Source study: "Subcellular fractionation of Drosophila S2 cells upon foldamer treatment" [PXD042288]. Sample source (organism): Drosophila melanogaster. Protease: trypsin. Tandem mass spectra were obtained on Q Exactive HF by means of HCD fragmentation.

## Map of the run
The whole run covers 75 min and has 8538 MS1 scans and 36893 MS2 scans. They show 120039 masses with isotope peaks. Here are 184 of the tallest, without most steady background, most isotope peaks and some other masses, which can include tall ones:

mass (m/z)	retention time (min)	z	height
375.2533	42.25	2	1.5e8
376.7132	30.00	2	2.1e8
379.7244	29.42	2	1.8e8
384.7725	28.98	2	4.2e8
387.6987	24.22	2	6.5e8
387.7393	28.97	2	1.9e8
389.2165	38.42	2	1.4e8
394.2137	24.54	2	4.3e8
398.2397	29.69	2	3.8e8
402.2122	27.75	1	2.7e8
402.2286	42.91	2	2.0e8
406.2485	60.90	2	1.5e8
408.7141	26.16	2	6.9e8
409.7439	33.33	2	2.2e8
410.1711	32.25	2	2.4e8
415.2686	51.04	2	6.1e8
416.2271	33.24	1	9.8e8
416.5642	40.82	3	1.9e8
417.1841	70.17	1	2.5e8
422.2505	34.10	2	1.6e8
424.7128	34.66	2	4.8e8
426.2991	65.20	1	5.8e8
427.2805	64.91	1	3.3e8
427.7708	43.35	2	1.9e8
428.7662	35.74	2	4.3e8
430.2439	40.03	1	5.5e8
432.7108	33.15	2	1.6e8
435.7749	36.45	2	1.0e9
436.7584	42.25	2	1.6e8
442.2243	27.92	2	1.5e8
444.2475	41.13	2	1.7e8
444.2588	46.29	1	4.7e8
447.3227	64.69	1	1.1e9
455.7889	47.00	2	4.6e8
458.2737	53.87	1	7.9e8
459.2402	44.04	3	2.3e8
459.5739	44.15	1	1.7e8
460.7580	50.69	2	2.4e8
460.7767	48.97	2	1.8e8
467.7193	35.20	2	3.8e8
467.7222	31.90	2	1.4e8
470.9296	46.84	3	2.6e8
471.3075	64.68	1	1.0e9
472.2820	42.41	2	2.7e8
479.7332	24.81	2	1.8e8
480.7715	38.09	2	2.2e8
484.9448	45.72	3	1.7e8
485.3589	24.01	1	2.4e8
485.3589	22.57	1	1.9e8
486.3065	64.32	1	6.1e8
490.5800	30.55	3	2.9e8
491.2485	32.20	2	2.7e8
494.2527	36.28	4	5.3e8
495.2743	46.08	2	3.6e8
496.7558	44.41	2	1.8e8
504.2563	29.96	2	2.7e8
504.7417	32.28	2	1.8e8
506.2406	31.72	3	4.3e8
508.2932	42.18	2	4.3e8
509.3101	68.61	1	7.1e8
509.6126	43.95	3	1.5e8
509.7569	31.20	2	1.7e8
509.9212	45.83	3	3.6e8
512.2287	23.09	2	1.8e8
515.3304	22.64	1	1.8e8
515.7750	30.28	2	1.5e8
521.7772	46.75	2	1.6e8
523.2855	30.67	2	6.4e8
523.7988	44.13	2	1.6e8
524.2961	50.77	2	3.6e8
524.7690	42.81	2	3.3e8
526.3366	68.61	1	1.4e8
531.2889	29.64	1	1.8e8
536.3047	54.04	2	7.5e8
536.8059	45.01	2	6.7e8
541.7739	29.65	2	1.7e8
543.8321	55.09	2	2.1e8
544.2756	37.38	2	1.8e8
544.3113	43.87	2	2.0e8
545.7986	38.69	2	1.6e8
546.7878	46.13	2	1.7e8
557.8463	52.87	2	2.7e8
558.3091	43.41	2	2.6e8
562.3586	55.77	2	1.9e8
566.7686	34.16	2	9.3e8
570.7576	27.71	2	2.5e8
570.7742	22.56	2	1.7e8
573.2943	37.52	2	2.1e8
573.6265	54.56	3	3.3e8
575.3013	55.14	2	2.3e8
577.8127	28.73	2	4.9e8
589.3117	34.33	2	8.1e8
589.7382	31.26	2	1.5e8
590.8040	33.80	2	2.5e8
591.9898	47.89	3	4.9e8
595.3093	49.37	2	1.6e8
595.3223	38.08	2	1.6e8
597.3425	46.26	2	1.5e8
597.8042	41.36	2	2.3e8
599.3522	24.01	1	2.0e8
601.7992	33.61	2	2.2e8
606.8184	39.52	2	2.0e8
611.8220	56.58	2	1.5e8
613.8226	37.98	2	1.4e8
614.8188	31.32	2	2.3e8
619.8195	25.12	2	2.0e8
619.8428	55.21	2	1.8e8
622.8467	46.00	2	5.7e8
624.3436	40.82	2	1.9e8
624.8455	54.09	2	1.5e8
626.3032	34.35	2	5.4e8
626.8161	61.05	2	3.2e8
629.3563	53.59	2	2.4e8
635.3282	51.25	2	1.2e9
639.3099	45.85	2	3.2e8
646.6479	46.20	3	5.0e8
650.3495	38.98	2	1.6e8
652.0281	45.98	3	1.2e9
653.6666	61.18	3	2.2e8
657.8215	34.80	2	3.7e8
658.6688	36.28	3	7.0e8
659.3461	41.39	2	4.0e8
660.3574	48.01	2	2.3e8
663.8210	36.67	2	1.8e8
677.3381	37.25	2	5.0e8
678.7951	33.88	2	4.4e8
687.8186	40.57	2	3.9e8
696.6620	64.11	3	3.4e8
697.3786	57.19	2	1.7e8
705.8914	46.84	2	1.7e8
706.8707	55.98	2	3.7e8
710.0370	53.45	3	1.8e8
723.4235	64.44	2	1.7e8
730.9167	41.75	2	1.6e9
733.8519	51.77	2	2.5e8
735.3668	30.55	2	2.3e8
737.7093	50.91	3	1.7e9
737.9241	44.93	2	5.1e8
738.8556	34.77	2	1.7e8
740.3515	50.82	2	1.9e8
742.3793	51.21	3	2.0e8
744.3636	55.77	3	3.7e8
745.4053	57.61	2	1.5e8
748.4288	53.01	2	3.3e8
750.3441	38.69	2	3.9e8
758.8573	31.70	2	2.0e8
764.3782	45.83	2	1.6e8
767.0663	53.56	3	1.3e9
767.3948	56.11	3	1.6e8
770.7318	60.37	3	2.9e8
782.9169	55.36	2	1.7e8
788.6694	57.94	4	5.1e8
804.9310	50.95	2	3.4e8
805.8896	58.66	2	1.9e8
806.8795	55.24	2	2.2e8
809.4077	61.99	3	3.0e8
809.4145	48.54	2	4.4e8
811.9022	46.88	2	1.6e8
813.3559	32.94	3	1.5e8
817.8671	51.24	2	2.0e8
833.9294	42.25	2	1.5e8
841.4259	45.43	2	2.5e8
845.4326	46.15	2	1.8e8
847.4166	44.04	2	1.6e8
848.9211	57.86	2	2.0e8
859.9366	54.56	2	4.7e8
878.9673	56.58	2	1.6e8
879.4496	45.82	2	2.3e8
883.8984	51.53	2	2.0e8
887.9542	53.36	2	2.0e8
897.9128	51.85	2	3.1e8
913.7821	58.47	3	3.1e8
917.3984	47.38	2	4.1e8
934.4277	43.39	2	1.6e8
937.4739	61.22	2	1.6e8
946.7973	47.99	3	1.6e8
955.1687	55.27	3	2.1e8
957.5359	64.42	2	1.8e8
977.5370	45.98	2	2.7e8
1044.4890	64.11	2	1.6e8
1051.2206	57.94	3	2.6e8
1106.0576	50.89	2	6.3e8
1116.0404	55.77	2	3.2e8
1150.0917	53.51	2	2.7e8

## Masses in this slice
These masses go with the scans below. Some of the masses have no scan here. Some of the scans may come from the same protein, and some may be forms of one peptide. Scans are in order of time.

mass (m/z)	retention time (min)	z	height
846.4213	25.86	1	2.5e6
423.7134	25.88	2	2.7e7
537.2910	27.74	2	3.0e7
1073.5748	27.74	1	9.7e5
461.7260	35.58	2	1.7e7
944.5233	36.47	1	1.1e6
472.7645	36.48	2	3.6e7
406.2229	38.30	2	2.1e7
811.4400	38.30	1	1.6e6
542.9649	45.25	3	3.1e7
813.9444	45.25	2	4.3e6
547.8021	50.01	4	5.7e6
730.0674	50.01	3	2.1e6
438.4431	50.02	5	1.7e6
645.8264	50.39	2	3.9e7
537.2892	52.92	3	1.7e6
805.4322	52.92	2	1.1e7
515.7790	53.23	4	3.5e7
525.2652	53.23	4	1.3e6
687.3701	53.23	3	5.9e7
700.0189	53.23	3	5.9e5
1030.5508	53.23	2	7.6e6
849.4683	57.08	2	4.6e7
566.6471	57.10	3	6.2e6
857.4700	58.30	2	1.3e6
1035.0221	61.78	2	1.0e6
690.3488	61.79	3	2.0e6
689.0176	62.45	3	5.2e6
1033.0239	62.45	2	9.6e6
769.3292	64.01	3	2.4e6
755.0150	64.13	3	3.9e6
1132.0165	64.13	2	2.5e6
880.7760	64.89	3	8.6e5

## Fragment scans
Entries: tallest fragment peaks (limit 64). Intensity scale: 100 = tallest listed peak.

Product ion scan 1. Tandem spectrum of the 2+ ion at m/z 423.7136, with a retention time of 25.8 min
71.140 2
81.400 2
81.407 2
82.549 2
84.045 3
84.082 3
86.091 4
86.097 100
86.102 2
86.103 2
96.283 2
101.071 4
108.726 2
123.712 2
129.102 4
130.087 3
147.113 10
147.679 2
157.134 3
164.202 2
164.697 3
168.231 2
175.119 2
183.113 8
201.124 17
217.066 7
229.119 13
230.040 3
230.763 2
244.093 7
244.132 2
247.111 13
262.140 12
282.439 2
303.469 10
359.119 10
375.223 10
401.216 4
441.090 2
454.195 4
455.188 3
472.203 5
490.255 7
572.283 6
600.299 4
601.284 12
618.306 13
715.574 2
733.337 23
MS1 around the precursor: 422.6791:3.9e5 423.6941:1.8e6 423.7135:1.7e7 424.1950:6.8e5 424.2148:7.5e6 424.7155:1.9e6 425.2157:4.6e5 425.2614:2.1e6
Sequence: LDQDLDK [0.99]
Protein: Malic enzyme (Men, Q9NIW2)
Interpreted peaks:
- 84.045: imm. Q-NH3
- 84.082: imm. K-NH3
- 86.097: imm. L/I
- 101.071: imm. Q
- 129.102: y1-H2O
- 130.087: y1-NH3
- 147.113: y1
- 201.124: a2
- 229.119: b2
- 244.093: internal-DQ
- 244.132: y2-H2O
- 262.140: y2
- 359.119: internal-DQD
- 375.223: y3
- 454.195: b4-H2O
- 472.203: b4
- 490.255: y4
- 600.299: y5-H2O
- 601.284: y5-NH3
- 618.306: y5
- 733.337: y6

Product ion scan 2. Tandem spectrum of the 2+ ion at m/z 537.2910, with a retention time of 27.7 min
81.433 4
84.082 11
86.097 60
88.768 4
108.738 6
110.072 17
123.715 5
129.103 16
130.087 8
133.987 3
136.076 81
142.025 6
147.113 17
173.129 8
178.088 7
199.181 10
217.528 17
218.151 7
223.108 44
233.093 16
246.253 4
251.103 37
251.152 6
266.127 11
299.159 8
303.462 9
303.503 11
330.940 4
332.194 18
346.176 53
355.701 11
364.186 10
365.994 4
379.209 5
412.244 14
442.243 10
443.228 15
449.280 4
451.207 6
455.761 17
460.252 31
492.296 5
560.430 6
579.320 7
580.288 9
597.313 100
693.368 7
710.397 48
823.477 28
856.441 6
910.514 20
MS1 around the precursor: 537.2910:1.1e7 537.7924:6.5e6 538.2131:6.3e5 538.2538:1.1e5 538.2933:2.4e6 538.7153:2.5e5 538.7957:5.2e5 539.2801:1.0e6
Sequence: YSLIHQNAK [0.99]
Protein: Malic enzyme (Men, Q9NIW2)
Interpreted peaks:
- 84.082: imm. K-NH3
- 86.097: imm. L/I
- 110.072: imm. H
- 129.103: y1-H2O
- 130.087: y1-NH3
- 136.076: imm. Y
- 147.113: y1
- 218.151: y2
- 223.108: a2
- 233.093: b2-H2O
- 251.103: b2
- 251.152: internal-IH
- 266.127: internal-HQ
- 299.159: y5 2+
- 332.194: y3
- 346.176: b3-H2O
- 355.701: y6 2+
- 364.186: b3
- 379.209: internal-IHQ
- 412.244: y7 2+
- 442.243: y4-H2O
- 443.228: y4-NH3
- 451.207: internal-HQNA
- 455.761: y8 2+
- 460.252: y4
- 492.296: internal-LIHQ
- 580.288: y5-NH3
- 597.313: y5
- 693.368: y6-NH3
- 710.397: y6
- 823.477: y7
- 856.441: b7
- 910.514: y8

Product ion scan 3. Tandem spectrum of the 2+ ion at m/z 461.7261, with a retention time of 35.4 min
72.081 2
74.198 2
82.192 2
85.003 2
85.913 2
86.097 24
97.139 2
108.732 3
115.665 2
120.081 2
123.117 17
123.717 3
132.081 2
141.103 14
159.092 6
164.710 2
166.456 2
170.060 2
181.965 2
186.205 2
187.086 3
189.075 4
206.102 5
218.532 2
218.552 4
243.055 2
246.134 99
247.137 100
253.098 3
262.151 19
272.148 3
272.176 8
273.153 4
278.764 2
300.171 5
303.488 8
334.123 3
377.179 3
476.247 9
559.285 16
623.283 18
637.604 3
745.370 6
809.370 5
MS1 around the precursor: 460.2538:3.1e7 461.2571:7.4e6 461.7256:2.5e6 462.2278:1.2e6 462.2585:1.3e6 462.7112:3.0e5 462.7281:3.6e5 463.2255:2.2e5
Sequence: IWM[Oxidation]VDSR [0.99]
Protein: Malic enzyme (Men, Q9NIW2)
Interpreted peaks:
- 72.081: imm. V
- 86.097: imm. L/I
- 159.092: imm. W
- 262.151: y2
- 272.176: a2
- 300.171: b2
- 377.179: y3
- 476.247: y4
- 559.285: y5-CH4SO
- 623.283: y5
- 809.370: y6

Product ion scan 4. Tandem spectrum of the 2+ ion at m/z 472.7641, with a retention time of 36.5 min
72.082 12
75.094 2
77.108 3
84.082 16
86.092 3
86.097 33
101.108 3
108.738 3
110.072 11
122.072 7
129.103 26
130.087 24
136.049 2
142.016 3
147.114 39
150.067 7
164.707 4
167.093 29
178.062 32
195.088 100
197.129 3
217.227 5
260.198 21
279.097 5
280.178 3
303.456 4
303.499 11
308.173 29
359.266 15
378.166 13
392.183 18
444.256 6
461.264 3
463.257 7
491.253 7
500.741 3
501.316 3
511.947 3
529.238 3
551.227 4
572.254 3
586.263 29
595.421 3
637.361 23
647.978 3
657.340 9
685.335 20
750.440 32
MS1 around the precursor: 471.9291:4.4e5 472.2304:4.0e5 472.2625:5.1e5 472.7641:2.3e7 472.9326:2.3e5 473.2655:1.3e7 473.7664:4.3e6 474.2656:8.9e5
Sequence: GHIYDVLK [0.99]
Protein: Malic enzyme (Men, Q9NIW2)
Interpreted peaks:
- 72.082: imm. V
- 84.082: imm. K-NH3
- 86.097: imm. L/I
- 101.108: imm. K
- 110.072: imm. H
- 129.103: y1-H2O
- 130.087: y1-NH3
- 147.114: y1
- 167.093: a2
- 195.088: b2
- 260.198: y2
- 279.097: internal-YD
- 280.178: a3
- 308.173: b3
- 359.266: y3
- 378.166: internal-YDV
- 392.183: internal-IYD
- 444.256: y7 2+
- 491.253: internal-IYDV
- 586.263: b5
- 637.361: y5
- 657.340: a6
- 685.335: b6
- 750.440: y6

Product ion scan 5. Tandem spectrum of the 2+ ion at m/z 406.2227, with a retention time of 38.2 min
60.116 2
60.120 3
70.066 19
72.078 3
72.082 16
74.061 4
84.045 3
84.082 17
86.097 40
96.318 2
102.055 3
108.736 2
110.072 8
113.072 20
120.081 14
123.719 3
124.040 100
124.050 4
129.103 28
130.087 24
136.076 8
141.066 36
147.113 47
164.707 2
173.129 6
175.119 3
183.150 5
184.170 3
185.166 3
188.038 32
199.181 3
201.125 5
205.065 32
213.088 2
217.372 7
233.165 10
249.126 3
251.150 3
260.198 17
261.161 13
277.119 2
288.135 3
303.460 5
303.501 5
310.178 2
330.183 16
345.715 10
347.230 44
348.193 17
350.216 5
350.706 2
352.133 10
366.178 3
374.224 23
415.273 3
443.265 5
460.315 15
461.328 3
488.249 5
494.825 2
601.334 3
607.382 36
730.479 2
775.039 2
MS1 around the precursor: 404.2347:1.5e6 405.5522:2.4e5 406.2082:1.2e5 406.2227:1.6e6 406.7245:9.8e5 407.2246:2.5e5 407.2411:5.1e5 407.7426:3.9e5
Sequence: GM[Oxidation]FISIK [0.99]
Protein: Malic enzyme (Men, Q9NIW2)
Interpreted peaks:
- 84.082: imm. K-NH3
- 86.097: imm. L/I
- 120.081: imm. F
- 129.103: y1-H2O
- 130.087: y1-NH3
- 141.066: b2-CH4SO
- 147.113: y1
- 205.065: b2
- 260.198: y2
- 288.135: b3-CH4SO
- 330.183: internal-FIS-H2O
- 347.230: y3
- 348.193: internal-FIS
- 352.133: b3
- 374.224: parent-CH4SO 2+
- 460.315: y4
- 488.249: b5-CH4SO
- 601.334: b6-CH4SO
- 607.382: y5

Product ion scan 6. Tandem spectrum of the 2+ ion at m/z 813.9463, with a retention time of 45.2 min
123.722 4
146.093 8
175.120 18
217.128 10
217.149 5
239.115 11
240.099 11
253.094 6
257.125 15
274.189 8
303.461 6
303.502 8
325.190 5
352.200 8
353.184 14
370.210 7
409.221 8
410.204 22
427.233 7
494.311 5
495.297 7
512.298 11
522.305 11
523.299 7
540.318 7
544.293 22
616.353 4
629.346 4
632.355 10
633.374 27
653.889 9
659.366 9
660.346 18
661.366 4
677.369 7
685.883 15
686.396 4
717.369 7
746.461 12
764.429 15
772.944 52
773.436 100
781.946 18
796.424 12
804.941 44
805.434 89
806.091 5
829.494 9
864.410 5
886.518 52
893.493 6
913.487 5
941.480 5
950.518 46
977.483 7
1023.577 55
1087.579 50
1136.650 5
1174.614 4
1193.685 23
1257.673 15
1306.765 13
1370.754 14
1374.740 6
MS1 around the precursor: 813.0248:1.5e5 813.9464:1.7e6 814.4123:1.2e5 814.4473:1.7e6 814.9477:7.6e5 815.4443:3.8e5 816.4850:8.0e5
Sequence: QQLGIHGM[Oxidation]LPYVVR [0.99]
Protein: Malic enzyme (Men, Q9NIW2)
Interpreted peaks:
- 175.120: y1
- 239.115: b2-H2O
- 240.099: b2-NH3
- 257.125: b2
- 274.189: y2
- 352.200: b3-H2O
- 353.184: b3-NH3
- 370.210: b3
- 409.221: b4-H2O
- 410.204: b4-NH3
- 427.233: b4
- 522.305: b5-H2O
- 540.318: b5
- 544.293: y9 2+
- 616.353: y5-NH3
- 629.346: y11 2+
- 633.374: y5
- 653.889: y12-CH4SO 2+
- 659.366: b6-H2O
- 660.346: b6-NH3
- 677.369: b6
- 685.883: y12 2+
- 717.369: b7-NH3
- 746.461: y6
- 781.946: parent-CH4SO 2+
- 804.941: parent-H2O 2+
- 805.434: parent-NH3 2+
- 829.494: y7-CH4SO
- 864.410: b8-NH3
- 886.518: y8-CH4SO
- 893.493: y7
- 950.518: y8
- 977.483: b9-NH3
- 1023.577: y9-CH4SO
- 1087.579: y9
- 1193.685: y11-CH4SO
- 1257.673: y11
- 1306.765: y12-CH4SO
- 1370.754: y12

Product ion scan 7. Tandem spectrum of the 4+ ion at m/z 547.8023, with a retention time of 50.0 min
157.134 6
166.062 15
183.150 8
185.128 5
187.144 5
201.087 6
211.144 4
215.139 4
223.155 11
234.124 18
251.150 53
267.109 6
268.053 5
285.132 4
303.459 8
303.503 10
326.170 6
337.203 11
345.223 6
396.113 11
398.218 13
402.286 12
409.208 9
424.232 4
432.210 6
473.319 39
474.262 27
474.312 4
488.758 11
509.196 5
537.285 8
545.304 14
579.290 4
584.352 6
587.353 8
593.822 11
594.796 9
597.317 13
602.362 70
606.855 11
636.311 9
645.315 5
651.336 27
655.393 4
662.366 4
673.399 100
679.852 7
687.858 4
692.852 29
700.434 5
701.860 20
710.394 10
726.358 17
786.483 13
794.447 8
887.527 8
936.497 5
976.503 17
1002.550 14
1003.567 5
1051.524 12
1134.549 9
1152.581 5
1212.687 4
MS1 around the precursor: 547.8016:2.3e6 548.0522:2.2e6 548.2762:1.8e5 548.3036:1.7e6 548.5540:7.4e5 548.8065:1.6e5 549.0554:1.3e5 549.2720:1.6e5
Sequence: LHFAQLHEPIDTLAEAVRK [0.99]
Protein: Malic enzyme (Men, Q9NIW2)
Interpreted peaks:
- 157.134: internal-LA-CO
- 183.150: internal-PI-CO
- 185.128: internal-LA
- 187.144: internal-TL-CO
- 201.087: internal-AE
- 211.144: internal-PI
- 215.139: internal-TL
- 223.155: a2
- 251.150: b2
- 267.109: internal-HE
- 285.132: internal-HF
- 326.170: b8 3+
- 337.203: y6 2+
- 398.218: b3
- 402.286: y3
- 424.232: b7 2+
- 473.319: y4
- 488.758: b8 2+
- 537.285: b9 2+
- 584.352: y5-H2O
- 593.822: b10 2+
- 597.317: b5
- 602.362: y5
- 606.855: y11 2+
- 651.336: b11 2+
- 655.393: y6-H2O
- 662.366: y12-H2O 2+
- 673.399: y6
- 692.852: b12-H2O 2+
- 701.860: b12 2+
- 710.394: b6
- 786.483: y7
- 887.527: y8
- 976.503: b8
- 1002.550: y9
- 1212.687: y11

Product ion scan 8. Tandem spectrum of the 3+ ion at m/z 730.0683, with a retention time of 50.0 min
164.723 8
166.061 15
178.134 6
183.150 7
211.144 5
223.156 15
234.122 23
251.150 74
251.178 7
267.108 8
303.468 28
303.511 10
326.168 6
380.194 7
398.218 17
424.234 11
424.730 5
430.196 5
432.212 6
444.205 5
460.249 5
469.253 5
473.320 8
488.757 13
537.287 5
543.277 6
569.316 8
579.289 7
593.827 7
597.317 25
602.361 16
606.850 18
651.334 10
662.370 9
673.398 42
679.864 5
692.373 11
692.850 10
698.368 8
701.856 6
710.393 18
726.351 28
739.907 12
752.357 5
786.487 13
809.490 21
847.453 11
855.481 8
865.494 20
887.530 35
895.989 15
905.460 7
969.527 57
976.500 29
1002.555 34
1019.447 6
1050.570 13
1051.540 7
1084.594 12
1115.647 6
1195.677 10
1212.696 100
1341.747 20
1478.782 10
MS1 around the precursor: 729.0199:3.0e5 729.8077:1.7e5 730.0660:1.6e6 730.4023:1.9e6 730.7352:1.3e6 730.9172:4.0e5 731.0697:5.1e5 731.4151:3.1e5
Same neutral mass as scan 7, at another charge and at about the same time. Shared peaks include that scan's y4, y5, y6, y7, y8, y9, y11 and y11 2+.
Sequence: LHFAQLHEPIDTLAEAVRK [0.99]
Protein: Malic enzyme (Men, Q9NIW2)
Interpreted peaks:
- 183.150: internal-PI-CO
- 211.144: internal-PI
- 223.156: a2
- 251.150: b2
- 267.108: internal-HE
- 326.168: internal-PID
- 380.194: internal-LHE
- 398.218: b3
- 424.234: b7 2+
- 469.253: b4
- 473.320: y4
- 488.757: b8 2+
- 537.287: b9 2+
- 569.316: a5
- 593.827: b10 2+
- 597.317: b5
- 602.361: y5
- 606.850: y11 2+
- 651.334: b11 2+
- 662.370: y12-H2O 2+
- 673.398: y6
- 692.373: y18 3+
- 692.850: b12-H2O 2+
- 701.856: b12 2+
- 710.393: b6
- 739.907: y13 2+
- 786.487: y7
- 847.453: b7
- 887.530: y8
- 895.989: y16 2+
- 969.527: y17 2+
- 976.500: b8
- 1002.555: y9
- 1115.647: y10
- 1195.677: y11-NH3
- 1212.696: y11
- 1341.747: y12
- 1478.782: y13

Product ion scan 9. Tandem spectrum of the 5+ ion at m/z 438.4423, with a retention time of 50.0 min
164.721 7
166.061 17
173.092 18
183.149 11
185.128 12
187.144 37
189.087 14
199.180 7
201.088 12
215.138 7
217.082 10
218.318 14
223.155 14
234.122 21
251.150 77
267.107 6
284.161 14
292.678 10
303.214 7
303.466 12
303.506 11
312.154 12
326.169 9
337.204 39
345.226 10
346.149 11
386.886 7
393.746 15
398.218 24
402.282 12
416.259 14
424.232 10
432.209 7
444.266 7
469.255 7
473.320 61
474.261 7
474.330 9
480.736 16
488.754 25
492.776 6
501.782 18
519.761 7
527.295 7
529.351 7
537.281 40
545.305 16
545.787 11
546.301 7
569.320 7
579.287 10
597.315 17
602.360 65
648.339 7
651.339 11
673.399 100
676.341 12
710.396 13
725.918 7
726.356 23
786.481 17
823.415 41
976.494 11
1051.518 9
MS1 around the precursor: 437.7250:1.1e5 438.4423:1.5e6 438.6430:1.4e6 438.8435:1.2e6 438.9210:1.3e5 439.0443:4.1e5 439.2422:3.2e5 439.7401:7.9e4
Same neutral mass as scan 7, at another charge and at about the same time. Recurring here: scan 7's b9 2+, b11 2+, y3, y4, y5, y6, y6 2+ and y7.
Sequence: LHFAQLHEPIDTLAEAVRK [0.99]
Protein: Malic enzyme (Men, Q9NIW2)
Interpreted peaks:
- 173.092: internal-AE-CO
- 185.128: internal-LA
- 187.144: internal-TL-CO
- 189.087: internal-DT-CO
- 201.088: internal-AE
- 215.138: internal-TL
- 217.082: internal-DT
- 223.155: a2
- 251.150: b2
- 267.107: internal-HE
- 292.678: y5-H2O 2+
- 303.214: y2
- 326.169: b8 3+
- 337.204: y6 2+
- 393.746: y7 2+
- 398.218: b3
- 402.282: y3
- 424.232: b7 2+
- 444.266: y8 2+
- 469.255: b4
- 473.320: y4
- 488.754: b8 2+
- 492.776: y9-H2O 2+
- 501.782: y9 2+
- 537.281: b9 2+
- 569.320: a5
- 597.315: b5
- 602.360: y5
- 651.339: b11 2+
- 673.399: y6
- 710.396: b6
- 786.481: y7
- 976.494: b8

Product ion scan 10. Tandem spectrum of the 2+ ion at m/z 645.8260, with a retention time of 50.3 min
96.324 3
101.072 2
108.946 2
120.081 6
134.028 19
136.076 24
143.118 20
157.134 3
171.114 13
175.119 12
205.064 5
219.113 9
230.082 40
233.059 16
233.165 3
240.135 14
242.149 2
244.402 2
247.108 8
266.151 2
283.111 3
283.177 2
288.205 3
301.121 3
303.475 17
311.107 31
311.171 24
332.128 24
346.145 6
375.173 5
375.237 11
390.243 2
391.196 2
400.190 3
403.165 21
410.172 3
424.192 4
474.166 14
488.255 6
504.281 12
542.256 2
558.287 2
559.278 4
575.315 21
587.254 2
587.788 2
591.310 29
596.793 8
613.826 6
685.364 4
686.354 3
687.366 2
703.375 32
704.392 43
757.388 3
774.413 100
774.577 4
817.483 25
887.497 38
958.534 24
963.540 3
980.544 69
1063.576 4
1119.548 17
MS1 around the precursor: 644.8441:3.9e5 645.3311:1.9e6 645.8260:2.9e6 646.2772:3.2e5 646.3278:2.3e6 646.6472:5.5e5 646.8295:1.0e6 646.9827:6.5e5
Sequence: YM[Oxidation]YLISLSER [0.99]
Protein: Malic enzyme (Men, Q9NIW2)
Interpreted peaks:
- 136.076: imm. Y
- 175.119: y1
- 247.108: b2-CH4SO
- 283.111: a2
- 311.107: b2
- 390.243: internal-YLI
- 391.196: y3
- 410.172: b3-CH4SO
- 424.192: internal-M[Oxidation]YL
- 474.166: b3
- 504.281: y4
- 587.254: b4
- 591.310: y5
- 613.826: parent-CH4SO 2+
- 687.366: y6-NH3
- 704.392: y6
- 817.483: y7
- 980.544: y8
- 1063.576: y9-CH4SO

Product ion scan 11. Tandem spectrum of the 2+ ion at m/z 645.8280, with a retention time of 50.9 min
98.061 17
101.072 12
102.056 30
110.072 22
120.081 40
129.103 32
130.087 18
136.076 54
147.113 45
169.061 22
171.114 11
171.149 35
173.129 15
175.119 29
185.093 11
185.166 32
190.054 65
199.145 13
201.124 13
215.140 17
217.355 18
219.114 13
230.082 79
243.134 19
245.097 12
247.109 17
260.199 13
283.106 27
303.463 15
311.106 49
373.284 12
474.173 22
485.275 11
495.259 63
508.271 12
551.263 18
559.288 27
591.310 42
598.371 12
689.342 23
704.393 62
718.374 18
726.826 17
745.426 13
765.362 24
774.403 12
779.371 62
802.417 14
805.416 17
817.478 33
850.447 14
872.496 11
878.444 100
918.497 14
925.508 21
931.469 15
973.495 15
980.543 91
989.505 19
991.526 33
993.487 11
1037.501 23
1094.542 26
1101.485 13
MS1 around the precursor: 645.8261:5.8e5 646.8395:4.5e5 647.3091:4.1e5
The same precursor as scan 10. Shared peaks include scan 10's b2, b3, y1, y5, y6, y7 and y8.
Sequence: YM[Oxidation]YLISLSER [0.90]
Protein: Malic enzyme (Men, Q9NIW2)
Interpreted peaks:
- 102.056: imm. E
- 136.076: imm. Y
- 175.119: y1
- 247.109: b2-CH4SO
- 311.106: b2
- 474.173: b3
- 591.310: y5
- 704.393: y6
- 817.478: y7
- 980.543: y8

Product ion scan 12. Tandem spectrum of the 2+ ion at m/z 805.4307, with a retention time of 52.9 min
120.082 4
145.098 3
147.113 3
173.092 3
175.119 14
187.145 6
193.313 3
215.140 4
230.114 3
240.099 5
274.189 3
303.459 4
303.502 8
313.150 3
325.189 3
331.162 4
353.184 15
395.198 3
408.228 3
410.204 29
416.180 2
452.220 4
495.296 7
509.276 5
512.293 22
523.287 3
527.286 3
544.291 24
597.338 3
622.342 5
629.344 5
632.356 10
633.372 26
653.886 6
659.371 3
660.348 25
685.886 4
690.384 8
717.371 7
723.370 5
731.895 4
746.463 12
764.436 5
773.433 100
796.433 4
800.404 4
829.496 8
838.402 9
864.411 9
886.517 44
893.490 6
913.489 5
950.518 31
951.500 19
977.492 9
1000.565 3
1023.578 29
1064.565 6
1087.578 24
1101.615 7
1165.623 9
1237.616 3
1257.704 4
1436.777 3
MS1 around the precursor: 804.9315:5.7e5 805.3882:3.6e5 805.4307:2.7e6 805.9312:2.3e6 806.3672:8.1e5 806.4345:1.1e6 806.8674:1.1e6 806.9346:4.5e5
Relative to scan 6, the neutral mass is about 17.03 Da lighter. Shared peaks include that scan's y5, y6, y7, y8, y9, y9 2+, y11 2+ and y12 2+. Moved by the same mass: that scan's b2 to 240.099, b3 to 353.184, b4 to 410.204, b5 to 523.287, b6 to 660.348.
Sequence: [Gln->pyro-Glu]-QQLGIHGM[Oxidation]LPYVVR [0.99]
Protein: Malic enzyme (Men, Q9NIW2)
Interpreted peaks:
- 175.119: y1
- 240.099: b2
- 274.189: y2
- 325.189: a3
- 353.184: b3
- 410.204: b4
- 495.296: a5
- 512.293: y9-CH4SO 2+
- 523.287: b5
- 544.291: y9 2+
- 629.344: y11 2+
- 632.356: a6
- 633.372: y5
- 653.886: y12-CH4SO 2+
- 660.348: b6
- 685.886: y12 2+
- 717.371: b7
- 746.463: y6
- 773.433: parent-CH4SO 2+
- 796.433: parent-H2O 2+
- 800.404: b8-CH4SO
- 829.496: y7-CH4SO
- 864.411: b8
- 886.517: y8-CH4SO
- 893.490: y7
- 913.489: b9-CH4SO
- 950.518: y8
- 977.492: b9
- 1023.578: y9-CH4SO
- 1087.578: y9
- 1237.616: b11

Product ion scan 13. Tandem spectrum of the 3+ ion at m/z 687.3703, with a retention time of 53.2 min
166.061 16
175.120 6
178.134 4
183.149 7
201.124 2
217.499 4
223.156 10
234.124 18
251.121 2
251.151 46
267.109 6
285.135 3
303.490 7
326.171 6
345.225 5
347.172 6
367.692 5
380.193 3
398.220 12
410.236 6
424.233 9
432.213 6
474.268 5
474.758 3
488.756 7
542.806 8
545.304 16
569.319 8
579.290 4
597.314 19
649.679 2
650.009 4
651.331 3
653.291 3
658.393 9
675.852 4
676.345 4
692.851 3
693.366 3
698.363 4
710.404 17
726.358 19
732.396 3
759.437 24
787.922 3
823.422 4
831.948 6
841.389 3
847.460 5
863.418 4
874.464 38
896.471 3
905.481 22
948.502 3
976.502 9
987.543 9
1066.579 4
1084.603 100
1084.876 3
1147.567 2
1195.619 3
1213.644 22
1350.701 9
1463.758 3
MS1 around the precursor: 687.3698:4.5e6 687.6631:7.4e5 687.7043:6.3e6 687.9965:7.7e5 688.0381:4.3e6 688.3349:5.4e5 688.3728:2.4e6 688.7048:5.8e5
Compared with scan 9, the neutral mass is about 128.09 Da lighter. Shared peaks include scan 9's b2, b3, b5, b6, b7 2+, b8, b8 2+ and b11 2+. Shifted by that mass: that scan's y4 to 345.225 (y3 here), y5 to 474.268 (y4 here), y6 to 545.304 (y5 here), y7 to 658.393 (y6 here).
Sequence: LHFAQLHEPIDTLAEAVR [0.99]
Protein: Malic enzyme (Men, Q9NIW2)
Interpreted peaks:
- 175.120: y1
- 223.156: a2
- 251.151: b2
- 267.109: internal-HE
- 285.135: internal-HF
- 326.171: internal-PID
- 345.225: y3
- 347.172: internal-FAQ
- 380.193: internal-LHE
- 398.220: b3
- 424.233: b7 2+
- 474.268: y4
- 488.756: b8 2+
- 542.806: y10 2+
- 545.304: y5
- 569.319: a5
- 597.314: b5
- 649.679: y17 3+
- 650.009: y17 3+ M+1
- 651.331: b11 2+
- 658.393: y6
- 675.852: y12 2+
- 692.851: b12-H2O 2+
- 693.366: b6-NH3
- 710.404: b6
- 732.396: y13 2+
- 759.437: y7
- 787.922: y14-NH3 2+
- 823.422: y15-NH3 2+
- 831.948: y15 2+
- 847.460: b7
- 874.464: y8
- 896.471: y16-H2O 2+
- 905.481: y16 2+
- 948.502: a8
- 976.502: b8
- 987.543: y9
- 1066.579: y10-H2O
- 1084.603: y10
- 1213.644: y11
- 1350.701: y12

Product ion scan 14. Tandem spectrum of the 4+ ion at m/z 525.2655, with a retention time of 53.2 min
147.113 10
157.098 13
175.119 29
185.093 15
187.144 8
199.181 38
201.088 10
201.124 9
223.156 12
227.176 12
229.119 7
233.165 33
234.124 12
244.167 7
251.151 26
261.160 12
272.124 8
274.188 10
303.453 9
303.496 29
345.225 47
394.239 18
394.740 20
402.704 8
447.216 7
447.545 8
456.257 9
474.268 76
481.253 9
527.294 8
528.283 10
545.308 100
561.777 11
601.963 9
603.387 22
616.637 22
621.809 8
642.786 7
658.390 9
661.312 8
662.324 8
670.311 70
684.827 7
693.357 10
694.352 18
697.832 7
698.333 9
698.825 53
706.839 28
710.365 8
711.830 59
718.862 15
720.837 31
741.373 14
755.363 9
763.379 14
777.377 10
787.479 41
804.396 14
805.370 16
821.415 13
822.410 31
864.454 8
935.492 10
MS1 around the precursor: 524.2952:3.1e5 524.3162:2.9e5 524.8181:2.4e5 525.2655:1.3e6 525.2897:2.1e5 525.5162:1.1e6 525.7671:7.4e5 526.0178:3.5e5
Relative to scan 13, this peptide measures about 37.94 Da heavier. Recurring here: that scan's b2, y1, y3, y4, y5 and y6. Moved by the same mass, divided by the ion's charge: that scan's b11 2+ to 670.311, y17 3+ to 662.324.
Sequence: LHFAQLHEPIDTLAEAVR with a calcium ion in place of two protons (+37.947 Da); the site is not settled [0.90]
Protein: Malic enzyme (Men, Q9NIW2)
Interpreted peaks:
- 175.119: y1
- 201.088: internal-AE
- 201.124: internal-ID-CO
- 223.156: a2
- 229.119: internal-ID
- 251.151: b2
- 272.124: internal-AEA
- 274.188: y2
- 345.225: y3
- 456.257: y4-H2O
- 474.268: y4
- 527.294: y5-H2O
- 528.283: y5-NH3
- 545.308: y5
- 616.637: y16 3+
- 658.390: y6
- 661.312: b11-H2O 2+
- 662.324: y17 3+
- 670.311: b11 2+
- 711.830: b12-H2O 2+
- 720.837: b12 2+
- 777.377: b13 2+

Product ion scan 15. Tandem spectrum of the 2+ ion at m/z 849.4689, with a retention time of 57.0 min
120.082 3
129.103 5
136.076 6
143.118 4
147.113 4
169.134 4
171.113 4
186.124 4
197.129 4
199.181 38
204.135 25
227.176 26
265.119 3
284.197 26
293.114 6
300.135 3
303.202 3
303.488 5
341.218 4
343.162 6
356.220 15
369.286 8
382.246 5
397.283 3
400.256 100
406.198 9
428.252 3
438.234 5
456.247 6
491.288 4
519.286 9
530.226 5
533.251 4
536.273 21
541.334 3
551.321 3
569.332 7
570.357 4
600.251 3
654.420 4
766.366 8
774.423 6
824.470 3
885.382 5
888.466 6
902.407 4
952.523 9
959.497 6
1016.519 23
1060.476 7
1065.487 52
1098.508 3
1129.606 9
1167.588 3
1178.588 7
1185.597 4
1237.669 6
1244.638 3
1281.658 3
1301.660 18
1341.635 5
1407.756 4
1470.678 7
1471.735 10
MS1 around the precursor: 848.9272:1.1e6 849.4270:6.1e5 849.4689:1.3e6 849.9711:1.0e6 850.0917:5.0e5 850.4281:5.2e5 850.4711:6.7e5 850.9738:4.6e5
Sequence: ILGLGDLGANGM[Oxidation]GIPVGK [0.99]
Protein: Malic enzyme (Men, Q9NIW2)
Interpreted peaks:
- 129.103: y1-H2O
- 143.118: internal-LG-CO
- 147.113: y1
- 169.134: internal-PV-CO
- 171.113: internal-LG
- 186.124: y2-H2O
- 197.129: internal-PV
- 199.181: a2
- 204.135: y2
- 227.176: b2
- 284.197: b3
- 303.202: y3
- 341.218: internal-LGLG
- 343.162: internal-GLGD
- 369.286: a4
- 382.246: y4-H2O
- 397.283: b4
- 400.256: y4
- 541.334: a6
- 551.321: b6-H2O
- 569.332: b6
- 570.357: y6
- 774.423: y8
- 824.470: y9-CH4SO
- 888.466: y9
- 952.523: y11-CH4SO
- 959.497: y10
- 1016.519: y11
- 1129.606: y12
- 1167.588: b13-H2O
- 1185.597: b13
- 1244.638: y13
- 1281.658: b14-NH3
- 1301.660: y14
- 1407.756: y16-CH4SO
- 1471.735: y16

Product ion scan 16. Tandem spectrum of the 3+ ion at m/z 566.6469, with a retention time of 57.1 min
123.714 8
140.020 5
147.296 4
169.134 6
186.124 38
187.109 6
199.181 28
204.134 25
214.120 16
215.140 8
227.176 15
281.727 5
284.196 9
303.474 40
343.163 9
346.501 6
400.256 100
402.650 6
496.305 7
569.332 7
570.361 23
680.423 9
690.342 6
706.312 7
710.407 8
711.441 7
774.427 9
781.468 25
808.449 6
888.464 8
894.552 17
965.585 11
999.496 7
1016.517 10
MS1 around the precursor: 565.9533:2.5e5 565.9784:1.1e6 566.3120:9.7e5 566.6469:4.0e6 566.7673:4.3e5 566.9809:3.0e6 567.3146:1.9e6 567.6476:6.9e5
Same neutral mass as scan 15, in a different charge state and at about the same time. Shared peaks include that scan's b3, b6, y2, y4, y6, y8, y9 and y11.
Sequence: ILGLGDLGANGM[Oxidation]GIPVGK [0.99]
Protein: Malic enzyme (Men, Q9NIW2)
Interpreted peaks:
- 186.124: y2-H2O
- 187.109: y2-NH3
- 199.181: a2
- 204.134: y2
- 227.176: b2
- 284.196: b3
- 343.163: internal-GLGD
- 400.256: y4
- 496.305: y5-NH3
- 569.332: b6
- 570.361: y6
- 774.427: y8
- 888.464: y9
- 999.496: y11-NH3
- 1016.517: y11

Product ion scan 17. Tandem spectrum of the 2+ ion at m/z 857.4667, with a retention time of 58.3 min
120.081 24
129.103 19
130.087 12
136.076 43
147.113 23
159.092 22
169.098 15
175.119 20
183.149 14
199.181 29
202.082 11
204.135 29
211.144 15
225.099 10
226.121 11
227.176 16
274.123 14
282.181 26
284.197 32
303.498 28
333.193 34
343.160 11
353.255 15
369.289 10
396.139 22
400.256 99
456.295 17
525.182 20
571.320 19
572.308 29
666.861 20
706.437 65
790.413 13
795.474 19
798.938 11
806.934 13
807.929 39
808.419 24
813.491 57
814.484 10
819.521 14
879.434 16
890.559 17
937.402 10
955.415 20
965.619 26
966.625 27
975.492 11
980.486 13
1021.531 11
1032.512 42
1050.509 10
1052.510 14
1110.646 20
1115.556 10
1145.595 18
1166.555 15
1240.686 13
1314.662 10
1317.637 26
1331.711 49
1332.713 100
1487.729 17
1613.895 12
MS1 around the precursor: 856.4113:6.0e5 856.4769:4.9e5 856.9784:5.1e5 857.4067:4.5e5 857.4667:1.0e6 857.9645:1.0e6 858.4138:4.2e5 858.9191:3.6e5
Relative to scan 15, the neutral mass is about 16.00 Da heavier. Shared peaks include that scan's b2, b3, y1, y2 and y4. Shifted by that mass: that scan's y8 to 790.413, y10 to 975.492, y11 to 1032.512, y12 to 1145.595, y14 to 1317.637.
Sequence: ILGLGDLGANGM[Dioxidation]GIPVGK [0.85]
Protein: Malic enzyme (Men, Q9NIW2)
Interpreted peaks:
- 129.103: y1-H2O
- 130.087: y1-NH3
- 147.113: y1
- 199.181: a2
- 204.135: y2
- 227.176: b2
- 284.197: b3
- 343.160: internal-GLGD
- 400.256: y4
- 790.413: y8
- 975.492: y10
- 1032.512: y11
- 1145.595: y12
- 1314.662: b14
- 1317.637: y14

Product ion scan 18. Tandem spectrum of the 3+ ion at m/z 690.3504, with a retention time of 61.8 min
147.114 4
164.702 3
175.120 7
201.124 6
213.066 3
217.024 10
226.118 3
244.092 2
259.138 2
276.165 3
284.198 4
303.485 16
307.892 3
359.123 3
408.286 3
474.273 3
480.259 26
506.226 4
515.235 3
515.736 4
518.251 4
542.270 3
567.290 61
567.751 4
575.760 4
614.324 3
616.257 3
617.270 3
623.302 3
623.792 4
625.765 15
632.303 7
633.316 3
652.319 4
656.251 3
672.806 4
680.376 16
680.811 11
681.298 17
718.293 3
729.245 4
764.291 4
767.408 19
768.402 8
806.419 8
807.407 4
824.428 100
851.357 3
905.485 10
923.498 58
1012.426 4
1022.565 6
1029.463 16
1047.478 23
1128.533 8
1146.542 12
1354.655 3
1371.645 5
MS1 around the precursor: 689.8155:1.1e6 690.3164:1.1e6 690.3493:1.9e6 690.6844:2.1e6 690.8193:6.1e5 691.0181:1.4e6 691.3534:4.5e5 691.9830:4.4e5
Sequence: LGLW[Trp->Kynurenin]GTGDNEVVGSLSGFTR [0.90]
Protein: Malic enzyme (Men, Q9NIW2)
Interpreted peaks:
- 175.120: y1
- 201.124: internal-SL
- 244.092: internal-NE
- 259.138: y2-NH3
- 276.165: y2
- 284.198: b3
- 359.123: internal-DNE
- 474.273: b4
- 480.259: y4
- 567.290: y5
- 680.376: y6
- 767.408: y7
- 806.419: y8-H2O
- 807.407: y8-NH3
- 824.428: y8
- 905.485: y9-H2O
- 923.498: y9
- 1022.565: y10
- 1029.463: b10-H2O
- 1047.478: b10
- 1128.533: b11-H2O
- 1146.542: b11

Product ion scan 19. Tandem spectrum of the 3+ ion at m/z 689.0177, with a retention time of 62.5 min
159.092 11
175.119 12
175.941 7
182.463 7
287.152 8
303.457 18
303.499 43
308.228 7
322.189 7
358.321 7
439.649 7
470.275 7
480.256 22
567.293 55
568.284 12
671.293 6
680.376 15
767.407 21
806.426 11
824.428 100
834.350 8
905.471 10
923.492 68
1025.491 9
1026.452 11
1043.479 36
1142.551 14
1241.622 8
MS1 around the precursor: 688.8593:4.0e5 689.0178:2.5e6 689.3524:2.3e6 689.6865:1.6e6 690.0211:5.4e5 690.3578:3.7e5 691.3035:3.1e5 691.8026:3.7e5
Relative to scan 18, this peptide measures about 4.00 Da lighter. The peaks in common include that scan's y1, y4, y5, y6, y7, y8 and y9. Shifted by that mass: that scan's b4 to 470.275, b10 to 1043.479, b11 to 1142.551.
Sequence: LGLWGTGDNEVVGSLSGFTR [0.90]
Protein: Malic enzyme (Men, Q9NIW2)
Interpreted peaks:
- 159.092: imm. W
- 175.119: y1
- 470.275: b4
- 480.256: y4
- 567.293: y5
- 680.376: y6
- 767.407: y7
- 806.426: y8-H2O
- 824.428: y8
- 923.492: y9
- 1026.452: b10-NH3
- 1043.479: b10
- 1142.551: b11
- 1241.622: b12

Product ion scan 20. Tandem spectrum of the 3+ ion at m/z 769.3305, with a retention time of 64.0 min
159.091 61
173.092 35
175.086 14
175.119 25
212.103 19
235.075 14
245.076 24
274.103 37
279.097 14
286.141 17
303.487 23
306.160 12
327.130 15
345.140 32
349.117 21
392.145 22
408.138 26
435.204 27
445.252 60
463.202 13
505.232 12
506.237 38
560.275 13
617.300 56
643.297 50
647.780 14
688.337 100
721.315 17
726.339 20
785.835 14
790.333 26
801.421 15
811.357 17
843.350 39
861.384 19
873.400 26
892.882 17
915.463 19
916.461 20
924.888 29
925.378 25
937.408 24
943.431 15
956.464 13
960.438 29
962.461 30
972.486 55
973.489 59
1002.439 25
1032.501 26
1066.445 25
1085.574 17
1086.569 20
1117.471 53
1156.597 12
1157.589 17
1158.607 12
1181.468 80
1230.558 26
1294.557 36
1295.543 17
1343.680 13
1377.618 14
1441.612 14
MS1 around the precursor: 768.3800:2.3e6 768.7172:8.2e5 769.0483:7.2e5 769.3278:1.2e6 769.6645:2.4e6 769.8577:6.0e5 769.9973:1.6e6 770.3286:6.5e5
Sequence: ATGDLYDEFIDEFM[+15.9949]HAC[+58.0055]VR [0.90]
Protein: Malic enzyme (Men, Q9NIW2)
Interpreted peaks:
- 173.092: b2
- 175.119: y1
- 212.103: b3-H2O
- 274.103: internal-TGD
- 286.141: internal-GDL
- 327.130: b4-H2O
- 345.140: b4
- 392.145: internal-DEF
- 408.138: internal-YDE
- 435.204: y3
- 505.232: internal-DEFI
- 506.237: y4
- 643.297: y5
- 647.780: y10 2+
- 721.315: y11 2+
- 726.339: y6-CH4SO
- 785.835: y12 2+
- 790.333: y6
- 843.350: y13 2+
- 873.400: y7-CH4SO
- 892.882: y14-CH4SO 2+
- 924.888: y14 2+
- 937.408: y7
- 1002.439: y8-CH4SO
- 1066.445: y8
- 1117.471: y9-CH4SO
- 1181.468: y9
- 1230.558: y10-CH4SO
- 1294.557: y10
- 1377.618: y11-CH4SO
- 1441.612: y11
Apparently also in the isolation window: SM[Oxidation]NLAEQAVWALGNIAGDGAAAR (3+), giving b2 235.075, b3 349.117, y5 445.252, y6 560.275, y7 617.300, y8 688.337, y9 801.421, y10 915.463, b9 960.438, y11 972.486, y12 1085.574

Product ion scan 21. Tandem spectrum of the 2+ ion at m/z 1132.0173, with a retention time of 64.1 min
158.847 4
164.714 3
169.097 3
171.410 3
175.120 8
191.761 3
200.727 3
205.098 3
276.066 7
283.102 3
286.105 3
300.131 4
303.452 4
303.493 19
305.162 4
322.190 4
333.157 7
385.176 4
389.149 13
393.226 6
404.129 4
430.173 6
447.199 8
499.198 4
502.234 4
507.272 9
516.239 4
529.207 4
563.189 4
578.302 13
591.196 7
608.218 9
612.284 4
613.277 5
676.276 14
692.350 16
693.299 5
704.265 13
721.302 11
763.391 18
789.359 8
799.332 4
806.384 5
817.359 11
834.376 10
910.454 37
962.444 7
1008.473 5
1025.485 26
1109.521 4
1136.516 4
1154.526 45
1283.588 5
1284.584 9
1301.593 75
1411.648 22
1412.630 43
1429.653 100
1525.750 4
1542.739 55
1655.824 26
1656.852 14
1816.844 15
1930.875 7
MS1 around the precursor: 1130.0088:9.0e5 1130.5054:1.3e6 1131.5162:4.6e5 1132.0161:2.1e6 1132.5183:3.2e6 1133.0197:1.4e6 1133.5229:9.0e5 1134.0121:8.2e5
Sequence: FGQNC[+58.0055]LIQFEDFANANAFR [0.90]
Protein: Malic enzyme (Men, Q9NIW2)
Interpreted peaks:
- 175.120: y1
- 205.098: b2
- 276.066: internal-NC[+58.0055]
- 300.131: internal-GQN
- 305.162: a3
- 322.190: y2
- 333.157: b3
- 389.149: internal-NC[+58.0055]L
- 393.226: y3
- 430.173: b4-NH3
- 447.199: b4
- 502.234: internal-NC[+58.0055]LI
- 507.272: y4
- 578.302: y5
- 591.196: b5-NH3
- 608.218: b5
- 692.350: y6
- 704.265: b6-NH3
- 721.302: b6
- 763.391: y7
- 817.359: b7-NH3
- 834.376: b7
- 910.454: y8
- 962.444: b8
- 1025.485: y9
- 1109.521: b9
- 1136.516: y10-H2O
- 1154.526: y10
- 1283.588: y11-H2O
- 1284.584: y11-NH3
- 1301.593: y11
- 1411.648: y12-H2O
- 1412.630: y12-NH3
- 1429.653: y12
- 1542.739: y13
- 1655.824: y14
- 1816.844: y15
- 1930.875: y16

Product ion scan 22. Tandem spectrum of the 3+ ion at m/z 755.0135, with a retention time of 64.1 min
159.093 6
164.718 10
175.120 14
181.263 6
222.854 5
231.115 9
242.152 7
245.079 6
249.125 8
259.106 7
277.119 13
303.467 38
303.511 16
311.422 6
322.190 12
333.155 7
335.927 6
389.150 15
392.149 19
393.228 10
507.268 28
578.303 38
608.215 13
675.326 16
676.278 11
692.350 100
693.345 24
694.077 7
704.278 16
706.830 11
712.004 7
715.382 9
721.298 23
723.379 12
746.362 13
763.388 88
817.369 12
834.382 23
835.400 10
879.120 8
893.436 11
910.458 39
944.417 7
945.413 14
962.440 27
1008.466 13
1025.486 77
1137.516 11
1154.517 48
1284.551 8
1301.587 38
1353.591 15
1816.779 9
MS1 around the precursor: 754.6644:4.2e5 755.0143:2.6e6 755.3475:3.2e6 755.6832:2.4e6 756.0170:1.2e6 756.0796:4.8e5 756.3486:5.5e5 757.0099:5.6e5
The same neutral mass as scan 21, in a different charge state and at about the same time. The peaks in common include that scan's y4, y5, y6, y7, y8, y9, y10 and y11.
Sequence: FGQNC[+58.0055]LIQFEDFANANAFR [0.90]
Protein: Malic enzyme (Men, Q9NIW2)
Interpreted peaks:
- 175.120: y1
- 242.152: internal-IQ
- 245.079: internal-ED
- 249.125: internal-FE-CO
- 277.119: internal-FE
- 322.190: y2
- 333.155: b3
- 389.150: internal-NC[+58.0055]L
- 392.149: internal-FED
- 393.228: y3
- 507.268: y4
- 578.303: y5
- 608.215: b5
- 675.326: y6-NH3
- 692.350: y6
- 704.278: b6-NH3
- 721.298: b6
- 746.362: y7-NH3
- 763.388: y7
- 817.369: b7-NH3
- 834.382: b7
- 893.436: y8-NH3
- 910.458: y8
- 944.417: b8-H2O
- 945.413: b8-NH3
- 962.440: b8
- 1008.466: y9-NH3
- 1025.486: y9
- 1137.516: y10-NH3
- 1154.517: y10
- 1284.551: y11-NH3
- 1301.587: y11
- 1353.591: b11

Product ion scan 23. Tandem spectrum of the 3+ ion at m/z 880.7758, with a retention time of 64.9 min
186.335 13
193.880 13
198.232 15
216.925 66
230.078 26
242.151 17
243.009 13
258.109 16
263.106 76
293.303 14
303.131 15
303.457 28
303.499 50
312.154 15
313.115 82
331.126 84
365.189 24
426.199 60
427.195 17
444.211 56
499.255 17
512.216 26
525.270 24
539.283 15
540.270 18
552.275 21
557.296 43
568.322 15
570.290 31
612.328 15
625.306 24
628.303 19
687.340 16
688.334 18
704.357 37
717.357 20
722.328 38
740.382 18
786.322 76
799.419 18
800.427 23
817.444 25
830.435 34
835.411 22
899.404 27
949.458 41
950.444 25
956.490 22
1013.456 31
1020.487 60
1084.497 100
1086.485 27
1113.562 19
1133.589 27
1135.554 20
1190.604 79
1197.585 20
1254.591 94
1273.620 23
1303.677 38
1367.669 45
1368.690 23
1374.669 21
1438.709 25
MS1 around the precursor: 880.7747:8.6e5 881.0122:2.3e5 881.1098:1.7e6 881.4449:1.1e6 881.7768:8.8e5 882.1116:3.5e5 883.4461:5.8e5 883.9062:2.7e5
Sequence: DNTLLFLGAGEAALGIANLC[+58.0055]LM[+15.9949]AM[+15.9949]K [0.90]
Protein: Malic enzyme (Men, Q9NIW2)
Interpreted peaks:
- 230.078: b2
- 242.151: internal-LGA
- 258.109: internal-AGE
- 303.131: a3
- 313.115: b3-H2O
- 331.126: b3
- 365.189: y3
- 426.199: b4-H2O
- 444.211: b4
- 512.216: y4
- 539.283: b5-H2O
- 540.270: b5-NH3
- 557.296: b5
- 625.306: y5
- 687.340: b6-NH3
- 704.357: b6
- 786.322: y6
- 799.419: b7-H2O
- 800.427: b7-NH3
- 817.444: b7
- 835.411: y7-CH4SO
- 899.404: y7
- 1013.456: y8
- 1020.487: y9-CH4SO
- 1084.497: y9
- 1113.562: b11-H2O
- 1197.585: y10
- 1254.591: y11
- 1273.620: b13
- 1303.677: y12-CH4SO
- 1367.669: y12
- 1368.690: b14-H2O
- 1438.709: y13

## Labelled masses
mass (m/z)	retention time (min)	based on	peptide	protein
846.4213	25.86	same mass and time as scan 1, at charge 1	LDQDLDK	Men
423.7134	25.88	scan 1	LDQDLDK	Men
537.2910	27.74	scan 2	YSLIHQNAK	Men
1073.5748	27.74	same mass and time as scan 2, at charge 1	YSLIHQNAK	Men
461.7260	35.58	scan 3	IWM[Oxidation]VDSR	Men
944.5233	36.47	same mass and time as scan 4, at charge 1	GHIYDVLK	Men
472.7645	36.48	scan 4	GHIYDVLK	Men
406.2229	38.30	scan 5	GM[Oxidation]FISIK	Men
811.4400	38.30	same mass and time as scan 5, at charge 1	GM[Oxidation]FISIK	Men
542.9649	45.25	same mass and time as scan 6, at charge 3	QQLGIHGM[Oxidation]LPYVVR	Men
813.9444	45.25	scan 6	QQLGIHGM[Oxidation]LPYVVR	Men
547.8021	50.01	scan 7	LHFAQLHEPIDTLAEAVRK	Men
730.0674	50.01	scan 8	LHFAQLHEPIDTLAEAVRK	Men
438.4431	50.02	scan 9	LHFAQLHEPIDTLAEAVRK	Men
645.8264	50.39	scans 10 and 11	YM[Oxidation]YLISLSER	Men
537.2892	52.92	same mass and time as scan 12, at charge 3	[Gln->pyro-Glu]-QQLGIHGM[Oxidation]LPYVVR	Men
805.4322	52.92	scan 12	[Gln->pyro-Glu]-QQLGIHGM[Oxidation]LPYVVR	Men
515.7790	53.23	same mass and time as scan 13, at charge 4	LHFAQLHEPIDTLAEAVR	Men
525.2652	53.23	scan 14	LHFAQLHEPIDTLAEAVR with a calcium ion in place of two protons (+37.947 Da) (unlocalised)	Men
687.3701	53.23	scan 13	LHFAQLHEPIDTLAEAVR	Men
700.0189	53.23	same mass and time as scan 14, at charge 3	LHFAQLHEPIDTLAEAVR, carrying a calcium ion in place of two protons (+37.947 Da) at an undetermined site	Men
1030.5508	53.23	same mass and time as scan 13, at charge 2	LHFAQLHEPIDTLAEAVR	Men
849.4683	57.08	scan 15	ILGLGDLGANGM[Oxidation]GIPVGK	Men
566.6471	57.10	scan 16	ILGLGDLGANGM[Oxidation]GIPVGK	Men
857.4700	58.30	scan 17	ILGLGDLGANGM[Dioxidation]GIPVGK	Men
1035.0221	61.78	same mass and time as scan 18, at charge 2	LGLW[Trp->Kynurenin]GTGDNEVVGSLSGFTR	Men
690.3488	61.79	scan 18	LGLW[Trp->Kynurenin]GTGDNEVVGSLSGFTR	Men
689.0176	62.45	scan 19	LGLWGTGDNEVVGSLSGFTR	Men
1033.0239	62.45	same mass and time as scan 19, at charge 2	LGLWGTGDNEVVGSLSGFTR	Men
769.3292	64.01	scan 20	ATGDLYDEFIDEFM[+15.9949]HAC[+58.0055]VR	Men
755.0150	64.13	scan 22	FGQNC[+58.0055]LIQFEDFANANAFR	Men
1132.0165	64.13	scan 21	FGQNC[+58.0055]LIQFEDFANANAFR	Men
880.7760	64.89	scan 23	DNTLLFLGAGEAALGIANLC[+58.0055]LM[+15.9949]AM[+15.9949]K	Men

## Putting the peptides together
- Scans 1, 2, 3, 4, 5, 6, 7, 8, 9, 10, 11, 12, 13, 14, 15, 16, 17, 18, 19, 20, 21, 22 and 23: 14 peptides of Malic enzyme (Men, Q9NIW2). These scans cover residues 202-221, 239-252, 268-284, 316-331, 334-341, 359-376, 419-437, 439-457, 497-521, 534-540 and 557-575 of its 763 residues.